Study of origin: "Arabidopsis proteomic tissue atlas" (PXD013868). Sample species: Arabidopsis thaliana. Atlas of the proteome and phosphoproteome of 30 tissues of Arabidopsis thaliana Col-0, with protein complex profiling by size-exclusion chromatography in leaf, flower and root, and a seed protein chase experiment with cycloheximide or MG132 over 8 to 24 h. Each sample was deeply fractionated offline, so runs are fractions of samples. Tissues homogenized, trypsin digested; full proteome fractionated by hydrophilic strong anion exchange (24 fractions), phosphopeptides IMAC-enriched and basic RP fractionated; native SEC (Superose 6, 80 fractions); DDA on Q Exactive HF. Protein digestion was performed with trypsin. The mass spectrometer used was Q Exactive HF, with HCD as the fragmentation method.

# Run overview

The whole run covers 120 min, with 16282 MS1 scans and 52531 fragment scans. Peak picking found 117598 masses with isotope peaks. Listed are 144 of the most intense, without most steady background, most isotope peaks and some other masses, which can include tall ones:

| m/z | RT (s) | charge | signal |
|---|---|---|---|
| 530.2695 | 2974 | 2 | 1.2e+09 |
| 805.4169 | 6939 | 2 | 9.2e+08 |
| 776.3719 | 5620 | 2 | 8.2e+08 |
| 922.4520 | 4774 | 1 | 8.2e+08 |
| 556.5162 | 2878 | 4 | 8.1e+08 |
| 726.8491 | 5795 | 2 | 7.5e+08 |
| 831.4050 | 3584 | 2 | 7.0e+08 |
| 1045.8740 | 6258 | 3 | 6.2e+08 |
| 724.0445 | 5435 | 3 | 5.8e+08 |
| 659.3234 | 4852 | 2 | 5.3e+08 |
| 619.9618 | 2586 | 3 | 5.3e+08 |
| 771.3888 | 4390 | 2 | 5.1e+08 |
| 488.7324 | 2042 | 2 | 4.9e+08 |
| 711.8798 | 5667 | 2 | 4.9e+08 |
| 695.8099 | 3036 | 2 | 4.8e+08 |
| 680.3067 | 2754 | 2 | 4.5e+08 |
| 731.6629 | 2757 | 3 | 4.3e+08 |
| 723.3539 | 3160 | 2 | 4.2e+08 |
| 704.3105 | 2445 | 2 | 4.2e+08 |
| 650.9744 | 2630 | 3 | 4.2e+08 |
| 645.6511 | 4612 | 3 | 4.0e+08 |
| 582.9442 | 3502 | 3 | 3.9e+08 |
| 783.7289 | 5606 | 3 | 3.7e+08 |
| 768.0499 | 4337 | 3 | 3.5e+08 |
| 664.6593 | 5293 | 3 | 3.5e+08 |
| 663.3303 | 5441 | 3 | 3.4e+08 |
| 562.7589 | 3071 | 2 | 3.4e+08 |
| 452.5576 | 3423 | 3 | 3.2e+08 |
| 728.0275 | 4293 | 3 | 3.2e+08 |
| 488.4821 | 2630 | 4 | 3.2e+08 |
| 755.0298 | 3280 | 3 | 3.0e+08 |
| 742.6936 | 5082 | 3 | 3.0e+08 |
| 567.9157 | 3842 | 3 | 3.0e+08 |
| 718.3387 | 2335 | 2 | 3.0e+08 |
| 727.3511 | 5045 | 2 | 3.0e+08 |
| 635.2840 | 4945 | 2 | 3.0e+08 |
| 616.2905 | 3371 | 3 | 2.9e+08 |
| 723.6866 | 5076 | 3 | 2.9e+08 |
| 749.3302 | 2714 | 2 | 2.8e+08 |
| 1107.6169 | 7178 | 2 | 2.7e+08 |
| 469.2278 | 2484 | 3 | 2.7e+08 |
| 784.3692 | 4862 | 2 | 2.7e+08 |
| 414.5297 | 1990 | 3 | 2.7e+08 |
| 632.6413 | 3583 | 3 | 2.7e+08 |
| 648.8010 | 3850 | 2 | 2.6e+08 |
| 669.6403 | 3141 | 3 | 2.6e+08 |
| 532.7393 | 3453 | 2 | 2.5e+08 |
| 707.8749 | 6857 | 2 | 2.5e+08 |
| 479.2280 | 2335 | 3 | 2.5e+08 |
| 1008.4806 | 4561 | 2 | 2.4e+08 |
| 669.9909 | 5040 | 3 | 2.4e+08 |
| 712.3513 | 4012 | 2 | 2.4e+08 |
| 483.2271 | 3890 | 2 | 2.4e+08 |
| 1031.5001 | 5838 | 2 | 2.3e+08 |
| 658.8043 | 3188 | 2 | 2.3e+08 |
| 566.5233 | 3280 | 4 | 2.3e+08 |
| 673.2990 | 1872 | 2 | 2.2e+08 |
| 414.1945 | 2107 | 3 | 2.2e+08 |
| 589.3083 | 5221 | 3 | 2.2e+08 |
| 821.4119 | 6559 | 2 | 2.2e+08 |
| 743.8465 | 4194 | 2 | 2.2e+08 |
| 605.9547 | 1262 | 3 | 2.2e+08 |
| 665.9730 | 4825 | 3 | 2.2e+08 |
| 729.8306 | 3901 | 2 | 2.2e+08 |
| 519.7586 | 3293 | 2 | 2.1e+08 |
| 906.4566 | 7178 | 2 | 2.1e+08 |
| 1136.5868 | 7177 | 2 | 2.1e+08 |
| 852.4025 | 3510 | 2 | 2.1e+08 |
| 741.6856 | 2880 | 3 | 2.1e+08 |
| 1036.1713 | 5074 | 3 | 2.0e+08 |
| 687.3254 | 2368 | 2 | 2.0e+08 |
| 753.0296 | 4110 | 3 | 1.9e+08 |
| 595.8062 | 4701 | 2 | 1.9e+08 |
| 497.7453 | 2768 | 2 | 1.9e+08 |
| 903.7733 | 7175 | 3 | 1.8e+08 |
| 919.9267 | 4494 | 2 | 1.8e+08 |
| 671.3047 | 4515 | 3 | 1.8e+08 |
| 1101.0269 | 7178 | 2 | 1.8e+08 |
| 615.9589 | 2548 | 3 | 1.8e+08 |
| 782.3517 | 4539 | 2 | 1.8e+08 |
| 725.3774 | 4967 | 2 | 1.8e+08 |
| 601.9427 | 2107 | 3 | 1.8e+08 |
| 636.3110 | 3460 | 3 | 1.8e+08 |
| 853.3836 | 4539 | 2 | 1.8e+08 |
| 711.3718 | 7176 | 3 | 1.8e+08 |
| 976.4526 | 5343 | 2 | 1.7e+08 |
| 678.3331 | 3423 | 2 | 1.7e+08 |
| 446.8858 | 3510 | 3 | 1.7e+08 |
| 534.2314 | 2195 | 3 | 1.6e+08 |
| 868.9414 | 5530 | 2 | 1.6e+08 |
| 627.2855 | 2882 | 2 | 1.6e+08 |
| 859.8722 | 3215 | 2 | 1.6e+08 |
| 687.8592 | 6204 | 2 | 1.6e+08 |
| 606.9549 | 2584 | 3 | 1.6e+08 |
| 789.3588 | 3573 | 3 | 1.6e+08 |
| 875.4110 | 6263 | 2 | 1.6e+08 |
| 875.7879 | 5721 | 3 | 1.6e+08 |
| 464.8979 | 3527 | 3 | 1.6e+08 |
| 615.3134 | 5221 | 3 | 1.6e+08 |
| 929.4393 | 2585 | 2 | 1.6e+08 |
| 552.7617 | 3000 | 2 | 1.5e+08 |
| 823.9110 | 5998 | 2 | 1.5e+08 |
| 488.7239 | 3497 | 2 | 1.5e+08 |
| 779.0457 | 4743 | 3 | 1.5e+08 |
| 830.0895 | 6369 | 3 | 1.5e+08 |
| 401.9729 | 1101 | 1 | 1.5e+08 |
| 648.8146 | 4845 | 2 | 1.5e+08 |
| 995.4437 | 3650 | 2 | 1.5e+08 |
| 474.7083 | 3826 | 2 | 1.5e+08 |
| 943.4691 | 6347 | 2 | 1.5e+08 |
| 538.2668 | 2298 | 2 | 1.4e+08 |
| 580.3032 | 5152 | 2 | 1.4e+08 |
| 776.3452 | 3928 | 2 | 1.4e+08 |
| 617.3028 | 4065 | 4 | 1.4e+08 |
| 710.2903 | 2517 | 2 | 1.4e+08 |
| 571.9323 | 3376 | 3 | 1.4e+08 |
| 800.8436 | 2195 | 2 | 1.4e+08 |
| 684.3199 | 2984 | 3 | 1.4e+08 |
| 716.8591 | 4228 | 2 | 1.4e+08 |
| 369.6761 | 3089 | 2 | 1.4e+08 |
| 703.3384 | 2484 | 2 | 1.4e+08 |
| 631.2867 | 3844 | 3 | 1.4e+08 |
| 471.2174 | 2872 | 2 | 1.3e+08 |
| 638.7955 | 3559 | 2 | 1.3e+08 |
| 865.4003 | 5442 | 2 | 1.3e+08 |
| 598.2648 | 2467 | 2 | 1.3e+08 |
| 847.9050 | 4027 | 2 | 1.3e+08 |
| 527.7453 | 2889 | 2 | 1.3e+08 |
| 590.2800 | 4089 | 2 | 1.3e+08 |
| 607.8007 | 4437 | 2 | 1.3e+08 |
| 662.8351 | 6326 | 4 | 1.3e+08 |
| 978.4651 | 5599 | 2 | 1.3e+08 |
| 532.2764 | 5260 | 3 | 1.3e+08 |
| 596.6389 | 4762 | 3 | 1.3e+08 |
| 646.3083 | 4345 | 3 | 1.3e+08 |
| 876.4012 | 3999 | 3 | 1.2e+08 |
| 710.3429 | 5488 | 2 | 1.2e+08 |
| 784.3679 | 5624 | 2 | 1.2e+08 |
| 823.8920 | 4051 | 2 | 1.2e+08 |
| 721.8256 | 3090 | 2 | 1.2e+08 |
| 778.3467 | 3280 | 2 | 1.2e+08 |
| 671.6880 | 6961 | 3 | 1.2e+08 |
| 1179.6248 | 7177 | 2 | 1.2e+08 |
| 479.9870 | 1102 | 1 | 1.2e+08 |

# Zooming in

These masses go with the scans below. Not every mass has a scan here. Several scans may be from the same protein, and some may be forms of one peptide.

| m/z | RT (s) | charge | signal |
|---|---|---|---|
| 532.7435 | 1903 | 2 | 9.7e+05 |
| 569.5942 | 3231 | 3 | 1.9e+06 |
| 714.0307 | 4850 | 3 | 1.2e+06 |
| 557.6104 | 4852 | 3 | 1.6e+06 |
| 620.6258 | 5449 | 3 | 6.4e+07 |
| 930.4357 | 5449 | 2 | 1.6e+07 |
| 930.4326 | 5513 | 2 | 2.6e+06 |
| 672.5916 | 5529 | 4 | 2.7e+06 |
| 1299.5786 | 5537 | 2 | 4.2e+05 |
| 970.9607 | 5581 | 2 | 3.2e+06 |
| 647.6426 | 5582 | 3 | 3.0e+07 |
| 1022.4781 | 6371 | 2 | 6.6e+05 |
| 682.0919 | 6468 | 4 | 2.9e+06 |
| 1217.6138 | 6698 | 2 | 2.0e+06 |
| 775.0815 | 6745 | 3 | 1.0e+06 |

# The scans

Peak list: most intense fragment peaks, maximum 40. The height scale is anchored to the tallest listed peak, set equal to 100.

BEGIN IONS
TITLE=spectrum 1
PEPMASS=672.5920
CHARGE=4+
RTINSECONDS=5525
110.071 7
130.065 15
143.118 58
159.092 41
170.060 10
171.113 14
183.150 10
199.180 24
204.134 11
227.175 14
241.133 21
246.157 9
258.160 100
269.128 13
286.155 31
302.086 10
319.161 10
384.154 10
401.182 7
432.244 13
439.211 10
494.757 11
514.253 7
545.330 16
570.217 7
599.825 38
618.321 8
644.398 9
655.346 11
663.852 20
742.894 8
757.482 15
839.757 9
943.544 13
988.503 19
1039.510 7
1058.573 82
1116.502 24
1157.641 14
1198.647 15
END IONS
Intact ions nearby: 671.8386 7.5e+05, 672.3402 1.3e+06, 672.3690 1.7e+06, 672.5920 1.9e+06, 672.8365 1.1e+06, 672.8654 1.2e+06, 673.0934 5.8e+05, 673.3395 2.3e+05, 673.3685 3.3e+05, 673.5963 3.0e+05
Proposed peptides:
1. GIGMIHPYFWGTQPIGAEIKDEAR at M+1 - probable, 90%
Source protein: Probable carboxylesterase 2 (CXE2, Q9SX78)
Matched peaks:
m/z 143.118: a2
m/z 159.092: immonium W
m/z 599.825: y11++
m/z 663.852: y12++
m/z 988.503: y9
m/z 1198.647: y11
m/z 171.113: b2
m/z 494.757: y9++
m/z 655.346: y12-NH3++
m/z 439.211: internal GMIH
m/z 246.157: y2
m/z 742.894: y14++
m/z 618.321: y5
m/z 110.071: immonium H
m/z 1039.510: y18++

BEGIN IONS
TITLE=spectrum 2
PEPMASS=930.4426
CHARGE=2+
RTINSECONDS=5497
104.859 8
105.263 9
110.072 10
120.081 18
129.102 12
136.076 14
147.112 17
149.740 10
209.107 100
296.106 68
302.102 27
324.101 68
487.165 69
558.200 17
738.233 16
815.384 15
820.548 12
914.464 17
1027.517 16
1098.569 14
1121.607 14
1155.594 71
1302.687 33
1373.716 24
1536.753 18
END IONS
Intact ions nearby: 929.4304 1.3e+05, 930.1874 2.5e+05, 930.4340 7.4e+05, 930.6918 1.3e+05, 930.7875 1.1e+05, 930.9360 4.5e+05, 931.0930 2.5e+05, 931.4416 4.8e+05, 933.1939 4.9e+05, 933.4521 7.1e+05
Proposed peptides:
1. C(cam)YYAFGALVSEDLSHK - probable, 90%
Source protein: Multiple organellar RNA editing factor 8, chloroplastic/mitochondrial (MORF8, Q9LKA5)
Matched peaks:
m/z 1155.594: y11
m/z 487.165: b3
m/z 324.101: b2
m/z 296.106: a2
m/z 1302.687: y12
m/z 1373.716: y13
m/z 120.081: immonium F
m/z 1536.753: y14
m/z 558.200: b4
m/z 914.464: y8
m/z 147.112: y1
m/z 815.384: y7
m/z 136.076: immonium Y
m/z 1098.569: y10
m/z 129.102: y1-H2O
m/z 110.072: immonium H

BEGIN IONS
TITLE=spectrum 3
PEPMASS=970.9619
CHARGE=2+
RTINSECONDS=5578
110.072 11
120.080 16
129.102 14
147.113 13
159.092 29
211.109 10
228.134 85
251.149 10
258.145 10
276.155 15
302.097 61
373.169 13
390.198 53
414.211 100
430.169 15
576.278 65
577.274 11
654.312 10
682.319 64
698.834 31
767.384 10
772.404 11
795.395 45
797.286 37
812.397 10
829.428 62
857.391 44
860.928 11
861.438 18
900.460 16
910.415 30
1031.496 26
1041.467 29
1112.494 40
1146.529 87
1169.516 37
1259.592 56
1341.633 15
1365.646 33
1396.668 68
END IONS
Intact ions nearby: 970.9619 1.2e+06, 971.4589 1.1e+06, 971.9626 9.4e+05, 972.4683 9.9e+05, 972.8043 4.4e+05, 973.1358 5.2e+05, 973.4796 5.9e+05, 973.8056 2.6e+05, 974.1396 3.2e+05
Proposed peptides:
1. VQWMHIDMAGPVWNEK - confident, 99%
Source protein: Leucine aminopeptidase 1 (LAP1, P30184)
Matched peaks:
m/z 414.211: b3
m/z 1146.529: y10
m/z 228.134: b2
m/z 1396.668: y12
m/z 576.278: y4
m/z 682.319: b5
m/z 829.428: y7
m/z 1259.592: y11
m/z 390.198: y3
m/z 795.395: b6
m/z 857.391: y14++
m/z 1112.494: b9
m/z 1169.516: b10
m/z 1365.646: b12
m/z 698.834: y12++
m/z 910.415: b7
m/z 159.092: immonium W
m/z 1041.467: b8
m/z 1031.496: y9
m/z 900.460: y8
m/z 276.155: y2
m/z 430.169: internal WNE
m/z 129.102: y1-H2O
m/z 147.113: y1
m/z 373.169: y3-NH3
m/z 772.404: y6
m/z 110.072: immonium H
m/z 258.145: y2-H2O
m/z 251.149: internal HI
m/z 211.109: b2-NH3
m/z 812.397: y7-NH3

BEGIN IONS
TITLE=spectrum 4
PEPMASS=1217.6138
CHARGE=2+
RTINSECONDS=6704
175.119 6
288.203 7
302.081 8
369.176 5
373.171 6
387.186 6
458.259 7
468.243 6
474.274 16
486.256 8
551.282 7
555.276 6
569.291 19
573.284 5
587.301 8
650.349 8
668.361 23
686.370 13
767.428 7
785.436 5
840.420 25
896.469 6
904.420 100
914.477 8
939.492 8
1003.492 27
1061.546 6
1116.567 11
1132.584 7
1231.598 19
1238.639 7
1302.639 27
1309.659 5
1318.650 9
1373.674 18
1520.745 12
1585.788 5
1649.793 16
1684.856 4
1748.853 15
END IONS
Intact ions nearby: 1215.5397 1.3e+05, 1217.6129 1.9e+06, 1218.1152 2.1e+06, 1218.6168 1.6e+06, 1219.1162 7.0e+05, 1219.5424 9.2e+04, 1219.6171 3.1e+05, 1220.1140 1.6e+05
Proposed peptides:
1. LGSEVTVVEFAADIVPAM(ox)DGEIR - confident, 99%
Source protein: Dihydrolipoyl dehydrogenase 2, mitochondrial (LPD2, Q9M5K2)
Matched peaks:
m/z 904.420: y8
m/z 1302.639: y12
m/z 1003.492: y9
m/z 840.420: y8-CH4SO
m/z 668.361: b7-H2O
m/z 1231.598: y11
m/z 569.291: b6-H2O
m/z 1373.674: y13
m/z 1649.793: y15
m/z 474.274: y4
m/z 1748.853: y16
m/z 686.370: b7
m/z 1520.745: y14
m/z 1116.567: y10
m/z 1318.650: b13
m/z 939.492: y9-CH4SO
m/z 914.477: b9
m/z 486.256: b5
m/z 587.301: b6
m/z 1132.584: b11
m/z 767.428: b8-H2O
m/z 458.259: a5
m/z 1238.639: y12-CH4SO
m/z 288.203: y2
m/z 373.171: internal GSEV
m/z 896.469: b9-H2O
m/z 468.243: b5-H2O
m/z 387.186: b4
m/z 1061.546: b10
m/z 175.119: y1
m/z 785.436: b8
m/z 369.176: b4-H2O
m/z 1585.788: y15-CH4SO
m/z 1684.856: y16-CH4SO

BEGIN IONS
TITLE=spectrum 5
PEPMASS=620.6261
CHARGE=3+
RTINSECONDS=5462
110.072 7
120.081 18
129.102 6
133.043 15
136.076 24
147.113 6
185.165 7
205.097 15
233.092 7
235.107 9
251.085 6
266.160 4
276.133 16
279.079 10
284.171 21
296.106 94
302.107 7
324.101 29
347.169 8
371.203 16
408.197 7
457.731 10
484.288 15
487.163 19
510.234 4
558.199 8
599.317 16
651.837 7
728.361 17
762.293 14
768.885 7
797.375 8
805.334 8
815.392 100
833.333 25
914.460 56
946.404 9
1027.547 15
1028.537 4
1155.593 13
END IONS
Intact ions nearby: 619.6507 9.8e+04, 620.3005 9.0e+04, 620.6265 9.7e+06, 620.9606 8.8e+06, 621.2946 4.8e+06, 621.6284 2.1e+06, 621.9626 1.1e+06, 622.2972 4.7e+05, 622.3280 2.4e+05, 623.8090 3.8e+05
The same neutral mass as scan 2, in a different charge state. Shared peaks include that scan's b2, b3, b4, y1, y7, y8 and y11.
Proposed peptides:
1. C(cam)YYAFGALVSEDLSHK - confident, 99%
Source protein: Multiple organellar RNA editing factor 8, chloroplastic/mitochondrial (MORF8, Q9LKA5)
Matched peaks:
m/z 815.392: y7
m/z 296.106: a2
m/z 914.460: y8
m/z 324.101: b2
m/z 833.333: b7
m/z 136.076: immonium Y
m/z 284.171: y2
m/z 487.163: b3
m/z 120.081: immonium F
m/z 728.361: y6
m/z 599.317: y5
m/z 276.133: internal AFG
m/z 371.203: y3
m/z 1027.547: y9
m/z 484.288: y4
m/z 133.043: a1
m/z 205.097: internal FG
m/z 762.293: b6
m/z 1155.593: y11
m/z 457.731: y8++
m/z 235.107: internal YA
m/z 946.404: b8
m/z 805.334: a7
m/z 347.169: internal AFGA
m/z 558.199: b4
m/z 797.375: y7-H2O
m/z 408.197: y7++
m/z 768.885: y14++
m/z 651.837: y12++
m/z 110.072: immonium H
m/z 147.113: y1
m/z 129.102: y1-H2O
m/z 266.160: y2-H2O

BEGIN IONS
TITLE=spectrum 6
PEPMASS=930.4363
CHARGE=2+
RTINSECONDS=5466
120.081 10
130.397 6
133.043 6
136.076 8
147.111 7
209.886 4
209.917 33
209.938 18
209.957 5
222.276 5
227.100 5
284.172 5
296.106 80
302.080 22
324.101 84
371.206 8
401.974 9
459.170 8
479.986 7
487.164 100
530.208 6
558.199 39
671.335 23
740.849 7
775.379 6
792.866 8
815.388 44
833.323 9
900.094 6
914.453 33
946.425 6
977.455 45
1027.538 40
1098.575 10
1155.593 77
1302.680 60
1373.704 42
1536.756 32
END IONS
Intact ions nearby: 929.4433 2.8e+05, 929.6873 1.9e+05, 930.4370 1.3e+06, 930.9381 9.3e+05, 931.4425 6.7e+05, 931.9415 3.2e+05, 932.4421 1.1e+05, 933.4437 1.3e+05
Same neutral mass as scan 5, in a different charge state and at about the same time. Recurring here: scan 5's b8, y1, y2, y3, y7, y8, y9 and y11.
Proposed peptides:
1. C(cam)YYAFGALVSEDLSHK - confident, 99%
Source protein: Multiple organellar RNA editing factor 8, chloroplastic/mitochondrial (MORF8, Q9LKA5)
Matched peaks:
m/z 487.164: b3
m/z 324.101: b2
m/z 296.106: a2
m/z 1155.593: y11
m/z 1302.680: y12
m/z 815.388: y7
m/z 1373.704: y13
m/z 1027.538: y9
m/z 558.199: b4
m/z 914.453: y8
m/z 1536.756: y14
m/z 120.081: immonium F
m/z 1098.575: y10
m/z 833.323: b7
m/z 136.076: immonium Y
m/z 371.206: y3
m/z 459.170: a3
m/z 147.111: y1
m/z 133.043: a1
m/z 530.208: a4
m/z 946.425: b8
m/z 284.172: y2

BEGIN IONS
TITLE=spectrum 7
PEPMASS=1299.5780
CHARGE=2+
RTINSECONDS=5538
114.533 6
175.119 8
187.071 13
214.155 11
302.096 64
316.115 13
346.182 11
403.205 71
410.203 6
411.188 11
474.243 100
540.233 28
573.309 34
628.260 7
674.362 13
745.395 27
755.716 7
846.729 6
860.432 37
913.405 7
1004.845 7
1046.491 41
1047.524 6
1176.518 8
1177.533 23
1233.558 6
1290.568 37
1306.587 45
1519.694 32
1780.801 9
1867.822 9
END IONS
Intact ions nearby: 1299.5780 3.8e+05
Proposed peptides:
1. QIGEESSSGGFGGVEMWDATVAGGGGR - confident, 99%
Source protein: E3 ubiquitin-protein ligase KEG (KEG, Q9FY48)
Matched peaks:
m/z 474.243: y6
m/z 403.205: y5
m/z 1306.587: y13
m/z 1046.491: y11
m/z 860.432: y10
m/z 1290.568: precursor-H2O++
m/z 573.309: y7
m/z 1519.694: y16
m/z 540.233: b5-NH3
m/z 745.395: y9
m/z 1177.533: y12
m/z 316.115: internal GEE
m/z 674.362: y8
m/z 187.071: internal GE
m/z 411.188: b4-NH3
m/z 214.155: a2
m/z 346.182: y4
m/z 1867.822: y20
m/z 1780.801: y19
m/z 175.119: y1
m/z 410.203: b4-H2O

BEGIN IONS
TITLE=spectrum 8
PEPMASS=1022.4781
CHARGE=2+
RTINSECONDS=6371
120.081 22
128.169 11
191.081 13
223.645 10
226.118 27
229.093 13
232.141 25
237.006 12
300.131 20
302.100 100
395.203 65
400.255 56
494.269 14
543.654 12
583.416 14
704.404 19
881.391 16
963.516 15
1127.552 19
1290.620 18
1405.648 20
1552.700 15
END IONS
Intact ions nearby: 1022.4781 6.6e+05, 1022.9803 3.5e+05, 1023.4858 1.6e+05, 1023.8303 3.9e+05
Proposed peptides:
1. ATAFTFDYFM(ox)EPIVYGR - confident, 99%
Source protein: Beta-glucosidase 16 (BGLU16, Q9M1D0)
Matched peaks:
m/z 395.203: y3
m/z 226.118: b3-H2O
m/z 232.141: y2
m/z 120.081: immonium F
m/z 1405.648: y11
m/z 704.404: y6
m/z 1127.552: y9
m/z 1290.620: y10
m/z 1552.700: y12
m/z 494.269: y4

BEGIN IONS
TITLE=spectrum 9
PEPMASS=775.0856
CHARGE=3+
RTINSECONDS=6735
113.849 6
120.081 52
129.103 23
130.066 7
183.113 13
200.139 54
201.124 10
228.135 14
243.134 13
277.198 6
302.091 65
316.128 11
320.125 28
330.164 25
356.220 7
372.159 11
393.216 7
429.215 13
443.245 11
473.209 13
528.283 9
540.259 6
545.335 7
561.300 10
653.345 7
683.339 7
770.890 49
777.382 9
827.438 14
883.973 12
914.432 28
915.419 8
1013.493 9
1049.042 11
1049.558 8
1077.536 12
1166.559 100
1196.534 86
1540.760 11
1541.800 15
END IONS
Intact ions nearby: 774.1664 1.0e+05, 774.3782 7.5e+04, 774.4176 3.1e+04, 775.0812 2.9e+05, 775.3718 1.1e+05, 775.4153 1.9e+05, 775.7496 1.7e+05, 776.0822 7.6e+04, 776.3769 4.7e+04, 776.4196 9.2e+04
Proposed peptides:
1. QVSLELLPW(diox)LVVHTDGTVER - unlikely, 35%
Source protein: Probable carboxylesterase 2 (CXE2, Q9SX78), if the peptide is right
Matched peaks:
m/z 200.139: a2
m/z 770.890: y13++
m/z 914.432: y8
m/z 330.164: internal SLE
m/z 228.135: b2
m/z 827.438: y14++
m/z 429.215: internal LPW(diox)
m/z 883.973: y15++
m/z 1540.760: y13
m/z 561.300: y5
m/z 1013.493: y9
m/z 777.382: y7
m/z 528.283: internal PW(diox)LV
m/z 356.220: internal LEL
m/z 653.345: b6-NH3
m/z 540.259: b5-NH3

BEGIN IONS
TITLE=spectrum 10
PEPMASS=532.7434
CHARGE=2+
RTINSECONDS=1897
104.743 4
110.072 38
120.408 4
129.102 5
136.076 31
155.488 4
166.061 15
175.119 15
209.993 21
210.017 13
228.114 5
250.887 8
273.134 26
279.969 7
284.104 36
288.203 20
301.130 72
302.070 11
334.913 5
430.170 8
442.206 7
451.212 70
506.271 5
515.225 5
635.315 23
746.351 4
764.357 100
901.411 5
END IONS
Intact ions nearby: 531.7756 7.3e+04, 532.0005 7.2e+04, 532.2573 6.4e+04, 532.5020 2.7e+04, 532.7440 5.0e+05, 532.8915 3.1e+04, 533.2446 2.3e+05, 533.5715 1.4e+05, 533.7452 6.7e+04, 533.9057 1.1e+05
Proposed peptides:
1. YHEEW(diox)IR - probable, 90%
Source protein: Multiple organellar RNA editing factor 8, chloroplastic/mitochondrial (MORF8, Q9LKA5)
Matched peaks:
m/z 764.357: y5
m/z 301.130: b2
m/z 451.212: y6++
m/z 110.072: immonium H
m/z 136.076: immonium Y
m/z 273.134: a2
m/z 635.315: y4
m/z 288.203: y2
m/z 175.119: y1
m/z 430.170: b3
m/z 442.206: y6-H2O++
m/z 901.411: y6
m/z 506.271: y3
m/z 746.351: y5-H2O

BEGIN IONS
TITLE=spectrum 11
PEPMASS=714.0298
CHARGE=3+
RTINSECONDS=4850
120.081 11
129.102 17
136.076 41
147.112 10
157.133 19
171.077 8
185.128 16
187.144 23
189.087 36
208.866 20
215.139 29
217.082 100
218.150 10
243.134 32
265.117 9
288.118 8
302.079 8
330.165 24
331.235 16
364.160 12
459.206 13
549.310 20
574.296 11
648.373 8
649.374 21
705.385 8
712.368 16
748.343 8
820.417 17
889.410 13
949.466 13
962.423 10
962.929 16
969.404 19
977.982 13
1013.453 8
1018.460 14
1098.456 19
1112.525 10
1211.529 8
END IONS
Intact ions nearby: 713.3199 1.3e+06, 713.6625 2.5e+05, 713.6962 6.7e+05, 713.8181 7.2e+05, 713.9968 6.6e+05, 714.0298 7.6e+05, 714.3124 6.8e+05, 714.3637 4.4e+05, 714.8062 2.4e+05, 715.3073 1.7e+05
Proposed peptides:
1. LAPEHPLPTAYEDSWTALK at M+1 - probable, 90%
Source protein: Probable carboxylesterase 2 (CXE2, Q9SX78)
Matched peaks:
m/z 136.076: immonium Y
m/z 157.133: a2
m/z 820.417: y7
m/z 129.102: y1-H2O
m/z 185.128: b2
m/z 331.235: y3
m/z 977.982: y17++
m/z 949.466: y8
m/z 364.160: internal PEH
m/z 574.296: internal PEHPL
m/z 1112.525: y9
m/z 147.112: y1
m/z 705.385: y6

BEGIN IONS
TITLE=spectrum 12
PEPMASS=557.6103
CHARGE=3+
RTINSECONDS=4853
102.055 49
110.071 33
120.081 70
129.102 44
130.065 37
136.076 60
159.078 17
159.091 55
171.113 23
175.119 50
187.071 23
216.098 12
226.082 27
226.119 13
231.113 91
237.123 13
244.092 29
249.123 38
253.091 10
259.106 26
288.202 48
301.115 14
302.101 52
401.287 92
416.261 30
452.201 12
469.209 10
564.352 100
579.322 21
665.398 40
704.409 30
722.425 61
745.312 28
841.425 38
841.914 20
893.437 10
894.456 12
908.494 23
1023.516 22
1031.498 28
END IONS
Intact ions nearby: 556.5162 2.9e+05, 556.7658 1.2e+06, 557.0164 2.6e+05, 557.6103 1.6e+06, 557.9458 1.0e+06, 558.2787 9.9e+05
Proposed peptides:
1. EFENKDWGTYLIR - confident, 99%
Source protein: hypothetical protein (At3g16220, A0A7G2EQP8)
Matched peaks:
m/z 564.352: y4
m/z 401.287: y3
m/z 120.081: immonium F
m/z 722.425: y6
m/z 136.076: immonium Y
m/z 159.091: immonium W
m/z 175.119: y1
m/z 102.055: a1
m/z 288.202: y2
m/z 665.398: y5
m/z 249.123: a2
m/z 704.409: y6-H2O
m/z 244.092: internal EN
m/z 745.312: b6-H2O
m/z 226.082: internal EN-H2O
m/z 259.106: b2-H2O
m/z 908.494: y7
m/z 1023.516: y8
m/z 159.078: internal GT
m/z 216.098: internal EN-CO

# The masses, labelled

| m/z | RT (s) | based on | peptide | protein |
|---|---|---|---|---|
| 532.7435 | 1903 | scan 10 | YHEEW(diox)IR | MORF8 |
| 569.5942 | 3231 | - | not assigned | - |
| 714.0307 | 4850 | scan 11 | LAPEHPLPTAYEDSWTALK at M+1 | CXE2 |
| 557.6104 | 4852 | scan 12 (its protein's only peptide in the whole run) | EFENKDWGTYLIR | hypothetical protein (A0A7G2EQP8) (rests on one peptide) |
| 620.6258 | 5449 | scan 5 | C(cam)YYAFGALVSEDLSHK | MORF8 |
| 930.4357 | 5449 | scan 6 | C(cam)YYAFGALVSEDLSHK | MORF8 |
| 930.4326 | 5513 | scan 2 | C(cam)YYAFGALVSEDLSHK | MORF8 |
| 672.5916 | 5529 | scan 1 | GIGMIHPYFWGTQPIGAEIKDEAR at M+1 | CXE2 |
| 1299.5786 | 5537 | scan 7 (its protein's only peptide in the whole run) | QIGEESSSGGFGGVEMWDATVAGGGGR | KEG (rests on one peptide) |
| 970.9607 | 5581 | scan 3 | VQWMHIDMAGPVWNEK | LAP1 |
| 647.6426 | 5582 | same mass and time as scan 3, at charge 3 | VQWMHIDMAGPVWNEK | LAP1 |
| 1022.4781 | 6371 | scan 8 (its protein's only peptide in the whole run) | ATAFTFDYFM(ox)EPIVYGR | BGLU16 (rests on one peptide) |
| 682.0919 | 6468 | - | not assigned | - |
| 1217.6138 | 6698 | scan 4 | LGSEVTVVEFAADIVPAM(ox)DGEIR | LPD2 |
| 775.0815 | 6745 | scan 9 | QVSLELLPW(diox)LVVHTDGTVER (only a guess) | CXE2, if the peptide is right |

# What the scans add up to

- Scans 1 and 11: 2 peptides of Probable carboxylesterase 2 (CXE2, Q9SX78). These scans cover residues 115-133 and 182-205 of its 314 residues. Scan 9 may belong here too.
- Scans 2, 5, 6 and 10: 2 peptides of Multiple organellar RNA editing factor 8, chloroplastic/mitochondrial (MORF8, Q9LKA5). These scans cover residues 145-160 and 200-206 of its 395 residues.